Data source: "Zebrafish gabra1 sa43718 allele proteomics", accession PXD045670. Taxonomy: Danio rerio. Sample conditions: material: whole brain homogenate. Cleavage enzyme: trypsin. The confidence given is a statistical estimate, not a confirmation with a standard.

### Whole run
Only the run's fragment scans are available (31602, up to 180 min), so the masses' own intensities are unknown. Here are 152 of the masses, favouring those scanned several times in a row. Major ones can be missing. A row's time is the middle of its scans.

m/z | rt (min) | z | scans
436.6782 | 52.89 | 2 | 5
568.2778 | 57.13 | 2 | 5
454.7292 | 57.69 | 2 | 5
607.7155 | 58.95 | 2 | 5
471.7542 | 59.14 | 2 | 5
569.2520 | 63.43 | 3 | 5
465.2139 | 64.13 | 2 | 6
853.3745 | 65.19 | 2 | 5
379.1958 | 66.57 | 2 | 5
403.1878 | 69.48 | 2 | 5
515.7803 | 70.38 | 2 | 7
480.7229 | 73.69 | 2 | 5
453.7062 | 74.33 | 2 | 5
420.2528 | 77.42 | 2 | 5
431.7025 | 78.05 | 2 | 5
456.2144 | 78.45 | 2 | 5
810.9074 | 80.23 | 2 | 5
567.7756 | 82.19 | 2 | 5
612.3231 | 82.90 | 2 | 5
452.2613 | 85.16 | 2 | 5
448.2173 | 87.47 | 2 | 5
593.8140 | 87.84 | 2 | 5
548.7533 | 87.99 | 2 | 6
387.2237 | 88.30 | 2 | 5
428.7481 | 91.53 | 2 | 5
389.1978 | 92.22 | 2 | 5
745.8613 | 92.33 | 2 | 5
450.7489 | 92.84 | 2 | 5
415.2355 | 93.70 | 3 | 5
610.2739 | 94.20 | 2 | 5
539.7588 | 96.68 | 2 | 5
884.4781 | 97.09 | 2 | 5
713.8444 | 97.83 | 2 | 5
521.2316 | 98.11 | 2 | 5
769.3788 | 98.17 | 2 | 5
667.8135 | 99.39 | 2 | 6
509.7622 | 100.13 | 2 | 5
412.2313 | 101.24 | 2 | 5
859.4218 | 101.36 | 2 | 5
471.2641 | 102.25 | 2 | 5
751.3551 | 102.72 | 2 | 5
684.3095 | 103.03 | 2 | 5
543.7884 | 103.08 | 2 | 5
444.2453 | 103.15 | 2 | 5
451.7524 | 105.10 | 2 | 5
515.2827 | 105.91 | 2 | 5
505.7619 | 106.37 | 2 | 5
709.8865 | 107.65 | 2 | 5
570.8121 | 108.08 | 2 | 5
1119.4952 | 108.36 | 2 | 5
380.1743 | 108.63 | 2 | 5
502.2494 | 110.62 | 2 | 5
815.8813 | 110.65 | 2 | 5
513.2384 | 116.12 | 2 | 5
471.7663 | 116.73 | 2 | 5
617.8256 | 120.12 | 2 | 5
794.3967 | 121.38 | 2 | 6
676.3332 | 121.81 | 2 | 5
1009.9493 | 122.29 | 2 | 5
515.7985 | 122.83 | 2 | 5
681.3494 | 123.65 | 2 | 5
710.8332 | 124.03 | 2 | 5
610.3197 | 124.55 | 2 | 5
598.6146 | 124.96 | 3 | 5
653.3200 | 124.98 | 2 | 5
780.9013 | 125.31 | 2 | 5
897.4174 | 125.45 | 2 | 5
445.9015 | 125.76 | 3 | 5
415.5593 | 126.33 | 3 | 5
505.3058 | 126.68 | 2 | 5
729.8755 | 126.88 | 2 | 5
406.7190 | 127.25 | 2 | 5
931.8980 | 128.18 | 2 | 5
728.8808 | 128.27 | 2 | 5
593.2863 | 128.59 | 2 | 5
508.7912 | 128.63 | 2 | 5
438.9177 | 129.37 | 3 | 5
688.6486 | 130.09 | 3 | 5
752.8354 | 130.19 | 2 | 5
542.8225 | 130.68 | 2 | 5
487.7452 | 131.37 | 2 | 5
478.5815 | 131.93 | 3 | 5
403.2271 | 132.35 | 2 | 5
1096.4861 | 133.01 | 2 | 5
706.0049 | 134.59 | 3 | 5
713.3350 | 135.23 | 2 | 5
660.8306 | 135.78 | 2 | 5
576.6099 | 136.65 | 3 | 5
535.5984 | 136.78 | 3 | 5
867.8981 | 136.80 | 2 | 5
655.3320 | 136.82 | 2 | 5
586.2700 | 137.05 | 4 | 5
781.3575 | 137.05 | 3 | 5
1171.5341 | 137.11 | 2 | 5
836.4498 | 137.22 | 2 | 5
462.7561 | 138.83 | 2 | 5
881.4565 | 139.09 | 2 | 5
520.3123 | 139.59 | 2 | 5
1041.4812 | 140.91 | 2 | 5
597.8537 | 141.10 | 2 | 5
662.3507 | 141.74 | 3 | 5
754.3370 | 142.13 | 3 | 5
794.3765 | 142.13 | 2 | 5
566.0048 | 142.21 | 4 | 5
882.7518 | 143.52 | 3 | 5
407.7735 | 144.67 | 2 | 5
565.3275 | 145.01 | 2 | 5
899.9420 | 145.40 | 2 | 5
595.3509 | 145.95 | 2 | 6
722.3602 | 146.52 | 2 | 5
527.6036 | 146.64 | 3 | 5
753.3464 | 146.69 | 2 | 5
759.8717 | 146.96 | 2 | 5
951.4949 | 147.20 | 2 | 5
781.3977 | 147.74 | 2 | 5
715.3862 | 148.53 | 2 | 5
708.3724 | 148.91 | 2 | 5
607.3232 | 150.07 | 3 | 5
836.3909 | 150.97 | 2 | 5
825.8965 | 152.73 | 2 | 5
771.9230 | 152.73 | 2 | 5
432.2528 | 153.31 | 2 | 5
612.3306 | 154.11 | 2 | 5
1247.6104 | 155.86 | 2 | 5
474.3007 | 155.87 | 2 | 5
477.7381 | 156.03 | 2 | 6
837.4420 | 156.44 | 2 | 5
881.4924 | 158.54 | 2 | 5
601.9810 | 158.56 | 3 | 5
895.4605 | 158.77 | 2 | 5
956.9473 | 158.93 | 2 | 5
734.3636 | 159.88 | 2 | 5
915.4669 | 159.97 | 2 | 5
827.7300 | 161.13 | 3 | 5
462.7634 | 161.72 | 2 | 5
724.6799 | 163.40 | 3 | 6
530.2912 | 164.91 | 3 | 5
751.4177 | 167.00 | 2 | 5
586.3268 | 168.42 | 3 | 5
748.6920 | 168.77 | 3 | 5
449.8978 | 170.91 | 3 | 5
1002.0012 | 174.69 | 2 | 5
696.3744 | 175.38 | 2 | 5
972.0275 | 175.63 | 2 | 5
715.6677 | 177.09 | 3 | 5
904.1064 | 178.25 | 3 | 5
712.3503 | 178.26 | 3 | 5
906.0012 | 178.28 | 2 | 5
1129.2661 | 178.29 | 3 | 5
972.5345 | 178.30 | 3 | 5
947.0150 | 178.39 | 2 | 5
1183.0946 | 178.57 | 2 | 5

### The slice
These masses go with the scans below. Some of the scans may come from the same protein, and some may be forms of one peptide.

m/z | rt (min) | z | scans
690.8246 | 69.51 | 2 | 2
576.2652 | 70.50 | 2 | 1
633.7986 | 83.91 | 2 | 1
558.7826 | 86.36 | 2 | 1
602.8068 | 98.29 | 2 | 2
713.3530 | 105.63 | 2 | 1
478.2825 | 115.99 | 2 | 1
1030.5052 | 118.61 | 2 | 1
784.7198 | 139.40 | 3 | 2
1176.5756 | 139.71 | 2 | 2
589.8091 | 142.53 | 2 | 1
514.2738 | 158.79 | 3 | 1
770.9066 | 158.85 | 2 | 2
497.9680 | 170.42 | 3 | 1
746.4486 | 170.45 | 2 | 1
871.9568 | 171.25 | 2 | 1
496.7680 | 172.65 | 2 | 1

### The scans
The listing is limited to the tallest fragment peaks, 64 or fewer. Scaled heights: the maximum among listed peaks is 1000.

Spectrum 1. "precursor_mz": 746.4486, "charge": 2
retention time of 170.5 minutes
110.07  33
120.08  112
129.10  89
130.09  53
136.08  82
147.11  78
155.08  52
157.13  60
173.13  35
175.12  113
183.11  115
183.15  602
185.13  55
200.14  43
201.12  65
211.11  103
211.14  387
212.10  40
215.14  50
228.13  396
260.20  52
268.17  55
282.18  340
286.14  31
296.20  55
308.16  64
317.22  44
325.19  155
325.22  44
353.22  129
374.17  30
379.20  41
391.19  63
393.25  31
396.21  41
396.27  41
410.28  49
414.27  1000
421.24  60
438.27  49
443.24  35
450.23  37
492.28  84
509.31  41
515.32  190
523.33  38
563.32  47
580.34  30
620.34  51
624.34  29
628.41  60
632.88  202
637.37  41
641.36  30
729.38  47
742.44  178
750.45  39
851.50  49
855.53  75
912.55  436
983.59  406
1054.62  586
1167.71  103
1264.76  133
Rank 1: LNPLAAGLNLTPGLK
Posterior probability: 99%
From: Serine/arginine-rich splicing factor 11 (srsf11, Q803U8)
Interpreted peaks:
* 147.11 = y1
* 260.20 = y2
* 317.22 = y3
* 414.27 = y4
* 515.32 = y5
* 742.44 = y7
* 855.53 = y8
* 912.55 = y9
* 983.59 = y10
* 1054.62 = y11
* 1167.71 = y12
* 1264.76 = y13
* 632.88 = y13^2
* 228.13 = b2
* 325.19 = b3
* 438.27 = b4
* 509.31 = b5
* 580.34 = b6
* 637.37 = b7
* 750.45 = b8
* 129.10 = y1-H2O
* 130.09 = y1-NH3
* 211.11 = b2-NH3
* 308.16 = b3-NH3
* 421.24 = b4-NH3
* 492.28 = b5-NH3
* 563.32 = b6-NH3
* 620.34 = b7-NH3
* 200.14 = a2
* 155.08 = int PG
* 157.13 = int LA-CO
* 183.15 = int PL-CO
* 185.13 = int LA
* 211.14 = int PL
* 212.10 = int NP
* 215.14 = int LT
* 268.17 = int PGL
* 282.18 = int PLA
* 353.22 = int PLAA

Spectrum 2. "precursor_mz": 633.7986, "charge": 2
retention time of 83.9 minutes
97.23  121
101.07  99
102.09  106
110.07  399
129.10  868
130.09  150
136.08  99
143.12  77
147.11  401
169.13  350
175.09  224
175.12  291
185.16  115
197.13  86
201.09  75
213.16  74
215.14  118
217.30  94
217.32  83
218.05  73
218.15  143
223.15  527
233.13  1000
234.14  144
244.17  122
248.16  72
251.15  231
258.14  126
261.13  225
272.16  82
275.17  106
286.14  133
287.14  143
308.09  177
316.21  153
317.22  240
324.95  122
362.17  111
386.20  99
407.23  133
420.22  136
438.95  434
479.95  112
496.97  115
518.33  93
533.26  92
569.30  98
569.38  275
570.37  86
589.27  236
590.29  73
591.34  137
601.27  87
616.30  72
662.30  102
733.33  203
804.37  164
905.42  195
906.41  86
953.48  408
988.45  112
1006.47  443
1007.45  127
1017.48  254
Rank 1: M(+15.99)ITTAAEEEQK
Posterior probability: 99%
From: RNA helicase aquarius isoform X1 (aqr, A0AC58HMG0)
Interpreted peaks:
* 147.11 = y1
* 275.17 = y2
* 533.26 = y4
* 662.30 = y5
* 733.33 = y6
* 804.37 = y7
* 905.42 = y8
* 1006.47 = y9
* 261.13 = b2
* 362.17 = b3
* 129.10 = y1-H2O
* 130.09 = y1-NH3
* 258.14 = y2-NH3
* 386.20 = y3-H2O
* 988.45 = y9-H2O
* 197.13 = b2-CH4SO
* 233.13 = a2
* 101.07 = immonium Q

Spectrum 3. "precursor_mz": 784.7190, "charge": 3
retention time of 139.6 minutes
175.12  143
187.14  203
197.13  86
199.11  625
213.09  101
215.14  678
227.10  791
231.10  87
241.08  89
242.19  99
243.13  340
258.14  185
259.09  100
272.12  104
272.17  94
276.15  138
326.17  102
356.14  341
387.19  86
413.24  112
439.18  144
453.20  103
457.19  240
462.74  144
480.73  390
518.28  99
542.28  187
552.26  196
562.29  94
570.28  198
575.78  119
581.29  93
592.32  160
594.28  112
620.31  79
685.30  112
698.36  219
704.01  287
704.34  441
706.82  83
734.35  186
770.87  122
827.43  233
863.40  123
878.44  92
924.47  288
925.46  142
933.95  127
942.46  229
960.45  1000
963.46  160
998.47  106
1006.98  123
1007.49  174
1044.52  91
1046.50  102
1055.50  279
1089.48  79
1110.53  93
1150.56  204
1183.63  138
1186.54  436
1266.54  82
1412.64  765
Rank 1: LEPEETLKPEPEPESELEEK
Posterior probability: 98%
From: Cdkn1a interacting zinc finger protein 1a isoform X1 (ciz1a, A0A8M3AS23)
Interpreted peaks:
* 276.15 = y2
* 518.28 = y4
* 734.35 = y6
* 863.40 = y7
* 960.45 = y8
* 480.73 = y8^2
* 1089.48 = y9
* 1186.54 = y10
* 1412.64 = y12
* 706.82 = y12^2
* 770.87 = y13^2
* 942.46 = y16^2
* 1006.98 = y17^2
* 1055.50 = y18^2
* 704.01 = y18^3
* 243.13 = b2
* 258.14 = y2-H2O
* 387.19 = y3-H2O
* 998.47 = y17-NH3^2
* 1046.50 = y18-H2O^2
* 215.14 = a2
* 199.11 = int EP-CO
* 213.09 = int ET-H2O
* 227.10 = int EP
* 231.10 = int ET
* 241.08 = int EE-H2O
* 242.19 = int LK
* 259.09 = int EE
* 356.14 = int EPE
* 453.20 = int PEPE
* 457.19 = int PEET
* 570.28 = int PEETL
* 685.30 = int PESELE
* 704.34 = y18^3+i
* 1007.49 = y17^2+i

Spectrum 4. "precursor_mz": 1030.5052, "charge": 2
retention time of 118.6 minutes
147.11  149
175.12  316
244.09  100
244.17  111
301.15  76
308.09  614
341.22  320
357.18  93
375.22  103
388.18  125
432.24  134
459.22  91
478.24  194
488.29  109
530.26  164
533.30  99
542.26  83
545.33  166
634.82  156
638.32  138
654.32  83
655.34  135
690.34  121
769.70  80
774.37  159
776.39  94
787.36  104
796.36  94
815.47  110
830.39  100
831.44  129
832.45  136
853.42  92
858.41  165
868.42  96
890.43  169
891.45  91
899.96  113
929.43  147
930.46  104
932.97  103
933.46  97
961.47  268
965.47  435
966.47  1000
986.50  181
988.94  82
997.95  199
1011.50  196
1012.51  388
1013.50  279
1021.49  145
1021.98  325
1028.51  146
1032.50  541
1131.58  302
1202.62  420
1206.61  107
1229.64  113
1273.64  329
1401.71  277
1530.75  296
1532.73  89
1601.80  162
Rank 1: SKGDAAEQAAVAANNESSIAR
Posterior probability: 99%
From: Junctophilin (jph2, A4QNV2)
Interpreted peaks:
* 175.12 = y1
* 533.30 = y5
* 776.39 = y7
* 890.43 = y8
* 961.47 = y9
* 1032.50 = y10
* 1131.58 = y11
* 1202.62 = y12
* 1273.64 = y13
* 1401.71 = y14
* 1530.75 = y15
* 1601.80 = y16
* 388.18 = b4
* 459.22 = b5
* 530.26 = b6
* 787.36 = b8
* 858.41 = b9
* 929.43 = b10
* 1028.51 = b11
* 1021.49 = precursor-H2O^2
* 1021.98 = precursor-NH3^2
* 244.09 = int GDA
* 301.15 = int KGD

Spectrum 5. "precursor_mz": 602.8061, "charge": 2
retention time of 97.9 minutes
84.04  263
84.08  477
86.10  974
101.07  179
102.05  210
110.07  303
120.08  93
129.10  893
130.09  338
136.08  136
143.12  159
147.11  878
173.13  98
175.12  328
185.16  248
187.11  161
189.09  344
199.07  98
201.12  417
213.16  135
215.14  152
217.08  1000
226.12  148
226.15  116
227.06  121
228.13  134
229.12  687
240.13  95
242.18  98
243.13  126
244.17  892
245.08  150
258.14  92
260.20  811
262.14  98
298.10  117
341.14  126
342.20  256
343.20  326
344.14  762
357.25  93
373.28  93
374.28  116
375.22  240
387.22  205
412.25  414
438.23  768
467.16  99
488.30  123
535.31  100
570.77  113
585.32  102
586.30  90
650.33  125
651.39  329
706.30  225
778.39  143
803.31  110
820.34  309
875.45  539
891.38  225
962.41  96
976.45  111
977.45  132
Rank 1: SELPQDTSTVK
Posterior probability: 99%
From: Serine/threonine protein phosphatase 2A regulatory subunit (ppp2r5cb, A4QP33)
Interpreted peaks:
* 147.11 = y1
* 535.31 = y5
* 650.33 = y6
* 778.39 = y7
* 875.45 = y8
* 438.23 = y8^2
* 217.08 = b2
* 129.10 = y1-H2O
* 130.09 = y1-NH3
* 199.07 = b2-H2O
* 189.09 = a2
* 341.14 = int PQD
* 84.04 = immonium E-H2O
* 84.08 = immonium K-NH3
* 86.10 = immonium L/I
* 101.07 = immonium Q
* 102.05 = immonium E

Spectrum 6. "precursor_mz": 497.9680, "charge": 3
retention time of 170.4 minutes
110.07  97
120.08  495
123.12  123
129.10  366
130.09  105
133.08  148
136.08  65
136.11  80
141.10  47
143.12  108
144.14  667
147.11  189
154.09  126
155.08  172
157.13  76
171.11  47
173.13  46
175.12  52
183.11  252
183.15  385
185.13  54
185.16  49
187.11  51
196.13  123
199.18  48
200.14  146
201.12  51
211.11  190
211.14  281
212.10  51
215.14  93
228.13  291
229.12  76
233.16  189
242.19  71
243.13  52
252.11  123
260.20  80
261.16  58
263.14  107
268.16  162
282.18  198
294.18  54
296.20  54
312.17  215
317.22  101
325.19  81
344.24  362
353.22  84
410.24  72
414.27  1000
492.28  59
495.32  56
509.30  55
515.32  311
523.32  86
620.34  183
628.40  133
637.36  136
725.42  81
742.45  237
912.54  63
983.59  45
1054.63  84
The same neutral mass as scan 1, at another charge and at about the same time. Shared peaks include scan 1's y2, y3, y4, y5, y7, y9, y10 and y11.
Rank 1: LNPLAAGLNLTPGLK
Posterior probability: 99%
From: Serine/arginine-rich splicing factor 11 (srsf11, Q803U8)
Interpreted peaks:
* 147.11 = y1
* 260.20 = y2
* 317.22 = y3
* 414.27 = y4
* 515.32 = y5
* 628.40 = y6
* 742.45 = y7
* 912.54 = y9
* 983.59 = y10
* 1054.63 = y11
* 228.13 = b2
* 325.19 = b3
* 509.30 = b5
* 637.36 = b7
* 129.10 = y1-H2O
* 130.09 = y1-NH3
* 242.19 = y2-H2O
* 725.42 = y7-NH3
* 211.11 = b2-NH3
* 492.28 = b5-NH3
* 620.34 = b7-NH3
* 200.14 = a2
* 268.16 = int PGL
* 282.18 = int PLA
* 353.22 = int PLAA
* 410.24 = int PLAAG
* 523.32 = int PLAAGL

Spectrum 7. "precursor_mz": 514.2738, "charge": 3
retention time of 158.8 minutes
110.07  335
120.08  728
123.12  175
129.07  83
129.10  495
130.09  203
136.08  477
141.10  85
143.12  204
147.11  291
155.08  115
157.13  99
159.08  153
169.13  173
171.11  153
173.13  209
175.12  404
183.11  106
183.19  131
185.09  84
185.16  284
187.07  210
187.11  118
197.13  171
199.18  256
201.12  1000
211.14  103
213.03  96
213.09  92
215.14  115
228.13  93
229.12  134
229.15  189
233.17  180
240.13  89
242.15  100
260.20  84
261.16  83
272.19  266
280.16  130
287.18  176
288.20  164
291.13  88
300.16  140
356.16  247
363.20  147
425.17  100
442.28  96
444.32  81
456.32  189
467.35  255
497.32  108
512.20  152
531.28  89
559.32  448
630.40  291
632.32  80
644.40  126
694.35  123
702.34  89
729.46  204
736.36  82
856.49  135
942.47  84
Rank 1: LFPPDDSPLPVTSR
Posterior probability: 90%
From: Serine/arginine-rich splicing factor 11 (srsf11, Q803U8)
Interpreted peaks:
* 175.12 = y1
* 363.20 = y3
* 559.32 = y5
* 280.16 = y5^2
* 856.49 = y8
* 261.16 = b2
* 632.32 = y12-NH3^2
* 233.17 = a2
* 120.08 = immonium F

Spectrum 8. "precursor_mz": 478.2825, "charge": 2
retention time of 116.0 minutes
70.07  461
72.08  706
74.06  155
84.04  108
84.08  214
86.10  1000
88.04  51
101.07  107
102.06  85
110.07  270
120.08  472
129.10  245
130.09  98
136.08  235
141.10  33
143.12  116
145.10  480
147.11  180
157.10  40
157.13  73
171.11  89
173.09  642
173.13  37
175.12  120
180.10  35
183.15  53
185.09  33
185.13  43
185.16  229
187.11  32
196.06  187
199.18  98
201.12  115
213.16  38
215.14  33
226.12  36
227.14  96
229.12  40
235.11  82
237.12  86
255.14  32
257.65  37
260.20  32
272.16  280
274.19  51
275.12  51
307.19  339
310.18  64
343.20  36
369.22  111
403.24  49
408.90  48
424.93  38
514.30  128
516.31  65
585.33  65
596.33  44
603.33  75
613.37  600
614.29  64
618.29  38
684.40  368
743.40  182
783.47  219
Rank 1: LVGATLEPR
Posterior probability: 90%
From: Transmembrane 9 superfamily member (tm9sf5, A0A2R8Q6R8)
Interpreted peaks:
* 175.12 = y1
* 514.30 = y4
* 257.65 = y4^2
* 743.40 = y7
* 213.16 = b2
* 255.14 = y2-NH3
* 185.16 = a2
* 343.20 = int GATL
* 70.07 = immonium P
* 72.08 = immonium V
* 74.06 = immonium T
* 84.04 = immonium E-H2O
* 86.10 = immonium L/I
* 102.06 = immonium E

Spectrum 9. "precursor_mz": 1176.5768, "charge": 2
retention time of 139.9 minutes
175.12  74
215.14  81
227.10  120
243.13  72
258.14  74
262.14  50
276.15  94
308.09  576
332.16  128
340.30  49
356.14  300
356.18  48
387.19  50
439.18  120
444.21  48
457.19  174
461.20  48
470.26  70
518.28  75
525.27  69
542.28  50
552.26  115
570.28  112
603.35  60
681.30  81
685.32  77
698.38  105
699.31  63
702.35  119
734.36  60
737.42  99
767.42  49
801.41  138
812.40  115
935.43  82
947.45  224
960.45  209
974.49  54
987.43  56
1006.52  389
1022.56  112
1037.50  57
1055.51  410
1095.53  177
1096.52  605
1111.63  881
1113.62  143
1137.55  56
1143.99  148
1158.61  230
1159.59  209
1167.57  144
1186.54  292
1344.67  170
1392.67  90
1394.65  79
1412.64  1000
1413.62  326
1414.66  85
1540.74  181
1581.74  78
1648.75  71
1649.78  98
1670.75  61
Same neutral mass as scan 3, in a different charge state and at about the same time. Recurring here: scan 3's b2, y2, y4, y6, y8, y10, y12 and y18^2.
Rank 1: LEPEETLKPEPEPESELEEK
Posterior probability: 95%
Lower-ranked matches: LEPETELKPEPEPESELEEK (prob. 5%)
The order of two neighbouring residues is in doubt.
From: Cdkn1a interacting zinc finger protein 1a isoform X1 (ciz1a, A0A8M3AS23)
Interpreted peaks (top candidate):
* 276.15 = y2
* 518.28 = y4
* 734.36 = y6
* 960.45 = y8
* 1186.54 = y10
* 1412.64 = y12
* 1540.74 = y13
* 1055.51 = y18^2
* 243.13 = b2
* 699.31 = b6
* 812.40 = b7
* 1392.67 = b12
* 258.14 = y2-H2O
* 387.19 = y3-H2O
* 1394.65 = y12-H2O
* 681.30 = b6-H2O
* 215.14 = a2
* 1167.57 = precursor-H2O^2
* 356.14 = int EPE
* 457.19 = int PEET
* 570.28 = int PEETL

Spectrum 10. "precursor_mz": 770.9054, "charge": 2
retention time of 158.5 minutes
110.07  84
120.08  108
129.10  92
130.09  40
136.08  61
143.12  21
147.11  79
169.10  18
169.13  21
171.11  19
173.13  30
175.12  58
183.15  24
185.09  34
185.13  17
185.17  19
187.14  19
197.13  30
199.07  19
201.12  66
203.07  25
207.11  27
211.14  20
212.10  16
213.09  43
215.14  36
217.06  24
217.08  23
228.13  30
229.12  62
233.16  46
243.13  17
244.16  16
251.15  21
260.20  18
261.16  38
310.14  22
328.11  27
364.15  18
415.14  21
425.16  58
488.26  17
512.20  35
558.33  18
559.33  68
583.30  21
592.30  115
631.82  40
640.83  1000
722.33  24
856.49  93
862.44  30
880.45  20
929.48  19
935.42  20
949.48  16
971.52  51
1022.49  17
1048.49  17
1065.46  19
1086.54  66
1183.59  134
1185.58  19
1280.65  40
The same neutral mass as scan 7, in a different charge state and at about the same time. Shared peaks include scan 7's b2, y1, y5 and y8.
Rank 1: LFPPDDSPLPVTSR
Posterior probability: 99%
From: Serine/arginine-rich splicing factor 11 (srsf11, Q803U8)
Interpreted peaks:
* 175.12 = y1
* 559.33 = y5
* 856.49 = y8
* 971.52 = y9
* 1086.54 = y10
* 1183.59 = y11
* 592.30 = y11^2
* 1280.65 = y12
* 640.83 = y12^2
* 261.16 = b2
* 583.30 = y11-H2O^2
* 631.82 = y12-H2O^2
* 233.16 = a2
* 169.13 = int PV-CO
* 173.13 = int VT-CO
* 183.15 = int PL-CO
* 185.09 = int SP
* 197.13 = int PV
* 201.12 = int VT
* 203.07 = int DS
* 211.14 = int PL
* 213.09 = int PD
* 310.14 = int PPD
* 328.11 = int PDD
* 415.14 = int PDDS
* 425.16 = int PPDD
* 120.08 = immonium F

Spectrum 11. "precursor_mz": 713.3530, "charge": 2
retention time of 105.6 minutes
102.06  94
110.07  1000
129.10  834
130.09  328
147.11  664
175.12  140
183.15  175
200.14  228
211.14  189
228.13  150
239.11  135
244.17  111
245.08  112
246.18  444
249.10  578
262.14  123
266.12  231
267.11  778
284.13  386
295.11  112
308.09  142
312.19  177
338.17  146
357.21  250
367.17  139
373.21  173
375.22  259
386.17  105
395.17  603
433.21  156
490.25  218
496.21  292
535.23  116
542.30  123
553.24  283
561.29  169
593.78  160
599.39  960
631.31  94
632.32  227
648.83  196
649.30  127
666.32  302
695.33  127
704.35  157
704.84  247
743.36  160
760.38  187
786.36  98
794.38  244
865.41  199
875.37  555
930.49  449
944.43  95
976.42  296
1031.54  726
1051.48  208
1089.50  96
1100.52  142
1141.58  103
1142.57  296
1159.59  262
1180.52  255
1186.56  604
Rank 1: (+42.01)-SHQTGIQAADEVK
Posterior probability: 99%
From: Twinfilin-1 (twf1a, Q6PEI5)
Interpreted peaks:
* 147.11 = y1
* 246.18 = y2
* 375.22 = y3
* 490.25 = y4
* 561.29 = y5
* 632.32 = y6
* 760.38 = y7
* 930.49 = y9
* 1031.54 = y10
* 1159.59 = y11
* 648.83 = y12^2
* 267.11 = b2
* 395.17 = b3
* 496.21 = b4
* 553.24 = b5
* 666.32 = b6
* 794.38 = b7
* 865.41 = b8
* 433.21 = b8^2
* 1051.48 = b10
* 1180.52 = b11
* 129.10 = y1-H2O
* 130.09 = y1-NH3
* 357.21 = y3-H2O
* 743.36 = y7-NH3
* 1141.58 = y11-H2O
* 1142.57 = y11-NH3
* 249.10 = b2-H2O
* 535.23 = b5-H2O
* 102.06 = a1
* 239.11 = a2
* 367.17 = a3
* 704.35 = precursor-H2O^2
* 704.84 = precursor-NH3^2
* 245.08 = int DE
* 266.12 = int HQ
* 386.17 = int QAAD
* 110.07 = immonium H

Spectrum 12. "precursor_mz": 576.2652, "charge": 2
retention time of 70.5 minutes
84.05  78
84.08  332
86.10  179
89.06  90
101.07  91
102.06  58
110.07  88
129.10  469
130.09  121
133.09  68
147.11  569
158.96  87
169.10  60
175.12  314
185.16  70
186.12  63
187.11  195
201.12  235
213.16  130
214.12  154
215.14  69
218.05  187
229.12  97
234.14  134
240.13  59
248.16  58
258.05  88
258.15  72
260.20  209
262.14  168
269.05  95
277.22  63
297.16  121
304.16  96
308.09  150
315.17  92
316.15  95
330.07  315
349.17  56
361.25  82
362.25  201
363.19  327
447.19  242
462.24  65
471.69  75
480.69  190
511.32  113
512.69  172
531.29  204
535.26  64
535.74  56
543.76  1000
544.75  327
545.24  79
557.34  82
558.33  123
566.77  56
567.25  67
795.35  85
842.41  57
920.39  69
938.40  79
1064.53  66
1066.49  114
Rank 1: VEQGSDM(+15.99)EIK
Posterior probability: 65%
From: Junctophilin (jph2, A4QNV2), if the peptide is right
Interpreted peaks:
* 147.11 = y1
* 260.20 = y2
* 795.35 = y7
* 229.12 = b2
* 129.10 = y1-H2O
* 130.09 = y1-NH3
* 201.12 = a2
* 567.25 = precursor-H2O^2
* 84.05 = immonium E-H2O
* 84.08 = immonium K-NH3
* 86.10 = immonium L/I
* 101.07 = immonium Q
* 102.06 = immonium E

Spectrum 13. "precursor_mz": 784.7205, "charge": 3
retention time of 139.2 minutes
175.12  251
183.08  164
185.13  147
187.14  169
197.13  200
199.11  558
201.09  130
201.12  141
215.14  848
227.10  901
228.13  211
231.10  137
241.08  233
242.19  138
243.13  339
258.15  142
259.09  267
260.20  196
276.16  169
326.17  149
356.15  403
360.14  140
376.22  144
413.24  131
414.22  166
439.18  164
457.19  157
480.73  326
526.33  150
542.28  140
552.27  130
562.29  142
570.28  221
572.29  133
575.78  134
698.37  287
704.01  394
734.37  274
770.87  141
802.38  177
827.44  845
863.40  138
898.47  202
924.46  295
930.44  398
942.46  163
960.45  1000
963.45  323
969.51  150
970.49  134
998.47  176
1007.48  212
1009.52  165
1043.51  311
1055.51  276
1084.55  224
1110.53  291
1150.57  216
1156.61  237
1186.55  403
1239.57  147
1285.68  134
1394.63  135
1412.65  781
The same neutral mass as scan 9, in a different charge state. Shared peaks include that scan's b2, y2, y6, y8, y10, y12 and y18^2.
Rank 1: LEPEETLKPEPEPESELEEK
Posterior probability: 90%
From: Cdkn1a interacting zinc finger protein 1a isoform X1 (ciz1a, A0A8M3AS23)
Interpreted peaks:
* 276.16 = y2
* 734.37 = y6
* 863.40 = y7
* 960.45 = y8
* 480.73 = y8^2
* 1186.55 = y10
* 1412.65 = y12
* 770.87 = y13^2
* 942.46 = y16^2
* 1055.51 = y18^2
* 704.01 = y18^3
* 243.13 = b2
* 258.15 = y2-H2O
* 1394.63 = y12-H2O
* 998.47 = y17-NH3^2
* 215.14 = a2
* 356.15 = int EPE
* 360.14 = int EET
* 457.19 = int PEET
* 570.28 = int PEETL
* 698.37 = int PEETLK

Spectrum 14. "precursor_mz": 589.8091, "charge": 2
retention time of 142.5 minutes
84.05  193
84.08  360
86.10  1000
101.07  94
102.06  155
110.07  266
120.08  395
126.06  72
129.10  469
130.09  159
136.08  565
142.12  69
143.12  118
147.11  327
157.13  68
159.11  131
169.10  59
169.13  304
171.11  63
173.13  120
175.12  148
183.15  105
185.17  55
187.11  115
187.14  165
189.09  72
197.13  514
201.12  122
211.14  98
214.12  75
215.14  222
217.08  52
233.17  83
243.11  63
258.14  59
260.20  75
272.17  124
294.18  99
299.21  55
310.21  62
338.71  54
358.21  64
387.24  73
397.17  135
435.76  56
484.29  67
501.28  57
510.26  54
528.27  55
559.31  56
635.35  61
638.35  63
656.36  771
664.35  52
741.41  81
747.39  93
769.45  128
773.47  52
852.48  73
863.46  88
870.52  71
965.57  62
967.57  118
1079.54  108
Rank 1: VSEDLNQVFK
Posterior probability: 99%
From: Cullin-5 (cul5a, F1REN0)
Interpreted peaks:
* 147.11 = y1
* 294.18 = y2
* 635.35 = y5
* 863.46 = y7
* 1079.54 = y9
* 187.11 = b2
* 129.10 = y1-H2O
* 130.09 = y1-NH3
* 169.10 = b2-H2O
* 159.11 = a2
* 84.05 = immonium E-H2O
* 84.08 = immonium K-NH3
* 86.10 = immonium L/I
* 101.07 = immonium Q
* 102.06 = immonium E
* 120.08 = immonium F
Probably mixed in: ITPVLPPSDIK/2 at m/z 590.36, with b2 215.14, y2 260.20, y5 559.31, y6 656.36, y7 769.45, y9 965.57

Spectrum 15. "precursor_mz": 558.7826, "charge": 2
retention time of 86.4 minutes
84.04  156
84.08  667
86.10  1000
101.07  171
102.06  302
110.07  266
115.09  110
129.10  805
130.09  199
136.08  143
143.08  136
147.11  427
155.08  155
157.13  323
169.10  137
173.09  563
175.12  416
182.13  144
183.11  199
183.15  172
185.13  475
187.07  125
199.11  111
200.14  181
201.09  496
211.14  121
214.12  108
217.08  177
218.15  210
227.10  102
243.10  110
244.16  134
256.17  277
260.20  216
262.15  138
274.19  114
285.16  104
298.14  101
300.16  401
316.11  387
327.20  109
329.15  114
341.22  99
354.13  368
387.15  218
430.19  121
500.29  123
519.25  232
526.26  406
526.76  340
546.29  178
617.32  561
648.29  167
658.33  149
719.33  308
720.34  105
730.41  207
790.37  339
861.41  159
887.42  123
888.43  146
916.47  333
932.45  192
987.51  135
Rank 1: LAAAAAEGAESR
Posterior probability: 90%
From: Protein phosphatase 1, regulatory (inhibitor) subunit 2 (ppp1r2, Q6P0J0)
Interpreted peaks:
* 175.12 = y1
* 262.15 = y2
* 519.25 = y5
* 648.29 = y6
* 719.33 = y7
* 790.37 = y8
* 861.41 = y9
* 932.45 = y10
* 185.13 = b2
* 256.17 = b3
* 327.20 = b4
* 157.13 = a2
* 214.12 = int AAA
* 285.16 = int AAAA
* 329.15 = int AAEG
* 387.15 = int EGAE
* 84.04 = immonium E-H2O
* 86.10 = immonium L/I
* 102.06 = immonium E

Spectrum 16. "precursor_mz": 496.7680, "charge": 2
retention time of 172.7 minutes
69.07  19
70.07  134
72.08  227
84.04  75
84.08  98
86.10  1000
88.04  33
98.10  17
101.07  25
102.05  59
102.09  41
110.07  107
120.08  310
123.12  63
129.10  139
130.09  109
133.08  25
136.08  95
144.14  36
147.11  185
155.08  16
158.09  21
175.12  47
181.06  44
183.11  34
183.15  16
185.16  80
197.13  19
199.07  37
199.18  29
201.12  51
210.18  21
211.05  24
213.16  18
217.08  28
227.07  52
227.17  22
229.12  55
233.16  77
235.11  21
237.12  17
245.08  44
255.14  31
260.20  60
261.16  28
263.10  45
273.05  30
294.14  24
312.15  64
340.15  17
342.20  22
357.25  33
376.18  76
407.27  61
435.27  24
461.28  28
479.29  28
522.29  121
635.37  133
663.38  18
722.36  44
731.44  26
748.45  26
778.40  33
Rank 1: EDILDFIK
Posterior probability: 99%
From: Cullin-5 (cul5a, F1REN0)
Interpreted peaks:
* 147.11 = y1
* 260.20 = y2
* 407.27 = y3
* 522.29 = y4
* 635.37 = y5
* 748.45 = y6
* 245.08 = b2
* 129.10 = y1-H2O
* 130.09 = y1-NH3
* 227.07 = b2-H2O
* 340.15 = b3-H2O
* 102.05 = a1
* 217.08 = a2
* 199.18 = int IL-CO
* 201.12 = int DI-CO
* 227.17 = int IL
* 229.12 = int DI
* 233.16 = int FI-CO
* 235.11 = int DF-CO
* 261.16 = int FI
* 263.10 = int DF
* 342.20 = int DIL
* 376.18 = int LDF
* 84.04 = immonium E-H2O
* 84.08 = immonium K-NH3
* 86.10 = immonium L/I
* 88.04 = immonium D
* 120.08 = immonium F

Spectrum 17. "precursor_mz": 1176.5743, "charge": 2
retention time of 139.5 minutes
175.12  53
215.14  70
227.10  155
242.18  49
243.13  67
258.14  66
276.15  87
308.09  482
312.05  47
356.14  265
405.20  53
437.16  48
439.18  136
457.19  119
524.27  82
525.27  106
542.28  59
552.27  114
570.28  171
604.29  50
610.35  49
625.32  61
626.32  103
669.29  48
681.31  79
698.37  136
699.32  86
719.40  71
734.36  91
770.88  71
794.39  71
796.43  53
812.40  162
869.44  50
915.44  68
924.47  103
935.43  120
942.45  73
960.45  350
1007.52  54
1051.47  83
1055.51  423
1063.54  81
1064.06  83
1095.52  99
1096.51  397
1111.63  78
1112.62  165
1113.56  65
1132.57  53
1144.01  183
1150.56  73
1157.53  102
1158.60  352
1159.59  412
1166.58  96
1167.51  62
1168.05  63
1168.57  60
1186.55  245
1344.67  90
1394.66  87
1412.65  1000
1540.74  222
Same neutral mass as scan 3, at another charge and at about the same time. Shared peaks include that scan's y2, y6, y8, y10, y12, y13^2, y16^2 and y18^2.
Rank 1: LEPEETLKPEPEPESELEEK
Posterior probability: 95%
From: Cdkn1a interacting zinc finger protein 1a isoform X1 (ciz1a, A0A8M3AS23)
Interpreted peaks:
* 276.15 = y2
* 405.20 = y3
* 734.36 = y6
* 960.45 = y8
* 1186.55 = y10
* 1412.65 = y12
* 1540.74 = y13
* 770.88 = y13^2
* 942.45 = y16^2
* 1055.51 = y18^2
* 243.13 = b2
* 699.32 = b6
* 812.40 = b7
* 1166.58 = b10
* 258.14 = y2-H2O
* 1394.66 = y12-H2O
* 869.44 = y15-NH3^2
* 681.31 = b6-H2O
* 794.39 = b7-H2O
* 215.14 = a2
* 1168.05 = precursor-NH3^2
* 227.10 = int EP
* 356.14 = int EPE
* 457.19 = int PEET
* 570.28 = int PEETL
* 698.37 = int PEETLK

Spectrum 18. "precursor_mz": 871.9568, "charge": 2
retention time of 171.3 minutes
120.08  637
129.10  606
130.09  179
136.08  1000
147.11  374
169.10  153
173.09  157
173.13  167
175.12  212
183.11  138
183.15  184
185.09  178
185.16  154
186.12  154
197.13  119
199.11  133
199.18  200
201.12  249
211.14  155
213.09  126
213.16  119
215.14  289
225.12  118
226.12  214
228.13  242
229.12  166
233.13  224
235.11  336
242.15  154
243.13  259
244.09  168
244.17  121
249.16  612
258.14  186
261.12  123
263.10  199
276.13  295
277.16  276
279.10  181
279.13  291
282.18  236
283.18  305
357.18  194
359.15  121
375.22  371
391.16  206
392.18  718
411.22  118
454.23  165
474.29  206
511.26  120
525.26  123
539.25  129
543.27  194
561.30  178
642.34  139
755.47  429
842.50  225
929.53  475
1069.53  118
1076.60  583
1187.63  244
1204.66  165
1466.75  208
Rank 1: IYDFQFSSPALVVEK
Posterior probability: 99%
From: Dynein light intermediate chain (dync1li2, F1RB89)
Interpreted peaks:
* 147.11 = y1
* 375.22 = y3
* 474.29 = y4
* 755.47 = y7
* 842.50 = y8
* 929.53 = y9
* 1076.60 = y10
* 1204.66 = y11
* 1466.75 = y13
* 277.16 = b2
* 392.18 = b3
* 539.25 = b4
* 129.10 = y1-H2O
* 130.09 = y1-NH3
* 258.14 = y2-H2O
* 1187.63 = y11-NH3
* 249.16 = a2
* 511.26 = a4
* 169.10 = int PA
* 185.09 = int SP
* 185.16 = int LV-CO
* 201.12 = int VE-CO
* 213.16 = int LV
* 229.12 = int VE
* 235.11 = int FS
* 263.10 = int DF
* 279.10 = int YD
* 282.18 = int PAL
* 120.08 = immonium F
* 136.08 = immonium Y

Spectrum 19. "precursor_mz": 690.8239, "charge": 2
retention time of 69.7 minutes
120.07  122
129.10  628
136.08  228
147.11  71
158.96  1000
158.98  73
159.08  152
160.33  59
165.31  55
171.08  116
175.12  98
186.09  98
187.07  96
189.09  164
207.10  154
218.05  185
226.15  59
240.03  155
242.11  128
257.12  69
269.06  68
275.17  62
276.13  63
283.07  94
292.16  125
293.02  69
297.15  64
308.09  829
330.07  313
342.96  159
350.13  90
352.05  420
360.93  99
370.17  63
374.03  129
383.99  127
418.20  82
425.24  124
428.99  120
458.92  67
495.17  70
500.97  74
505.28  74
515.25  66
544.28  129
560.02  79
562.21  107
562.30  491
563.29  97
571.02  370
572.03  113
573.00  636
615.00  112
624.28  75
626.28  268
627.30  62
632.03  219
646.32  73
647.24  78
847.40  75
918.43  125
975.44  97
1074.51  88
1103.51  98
Rank 1: KM(+15.99)HYNEGMNIK
Posterior probability: 45%
From: Protein phosphatase 1, regulatory (inhibitor) subunit 2 (ppp1r2, Q6P0J0), if the peptide is right
Interpreted peaks:
* 147.11 = y1
* 505.28 = y4
* 562.30 = y5
* 276.13 = b2
* 129.10 = y1-H2O
* 136.08 = immonium Y

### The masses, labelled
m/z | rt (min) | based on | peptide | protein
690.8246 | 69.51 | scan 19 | KM(+15.99)HYNEGMNIK (only a guess) | ppp1r2, if the peptide is right
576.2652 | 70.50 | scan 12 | VEQGSDM(+15.99)EIK (uncertain) | jph2, if the peptide is right
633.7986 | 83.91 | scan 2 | M(+15.99)ITTAAEEEQK | aqr
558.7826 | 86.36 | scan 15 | LAAAAAEGAESR | ppp1r2
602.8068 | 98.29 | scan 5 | SELPQDTSTVK | ppp2r5cb
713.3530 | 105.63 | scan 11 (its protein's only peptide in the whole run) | (+42.01)-SHQTGIQAADEVK | twf1a (rests on one peptide)
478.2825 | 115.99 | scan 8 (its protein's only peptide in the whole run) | LVGATLEPR | tm9sf5 (rests on one peptide)
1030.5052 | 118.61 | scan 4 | SKGDAAEQAAVAANNESSIAR | jph2
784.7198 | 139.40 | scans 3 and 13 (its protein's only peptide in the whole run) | LEPEETLKPEPEPESELEEK | ciz1a (rests on one peptide)
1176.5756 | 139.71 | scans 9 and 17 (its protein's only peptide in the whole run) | LEPEETLKPEPEPESELEEK | ciz1a (rests on one peptide)
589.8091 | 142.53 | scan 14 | VSEDLNQVFK | cul5a
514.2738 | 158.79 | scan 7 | LFPPDDSPLPVTSR | srsf11
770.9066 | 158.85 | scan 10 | LFPPDDSPLPVTSR | srsf11
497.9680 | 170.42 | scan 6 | LNPLAAGLNLTPGLK | srsf11
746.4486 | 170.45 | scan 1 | LNPLAAGLNLTPGLK | srsf11
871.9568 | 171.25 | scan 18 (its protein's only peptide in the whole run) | IYDFQFSSPALVVEK | dync1li2 (rests on one peptide)
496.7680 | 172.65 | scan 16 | EDILDFIK | cul5a

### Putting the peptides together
- Scans 1, 6, 7 and 10: 2 peptides of Serine/arginine-rich splicing factor 11 (srsf11, Q803U8). These scans cover residues 38-51 and 171-185 of its 461 residues.
- Scans 14 and 16: 2 peptides of Cullin-5 (cul5a, F1REN0). These scans cover residues 67-74 and 502-511 of its 780 residues.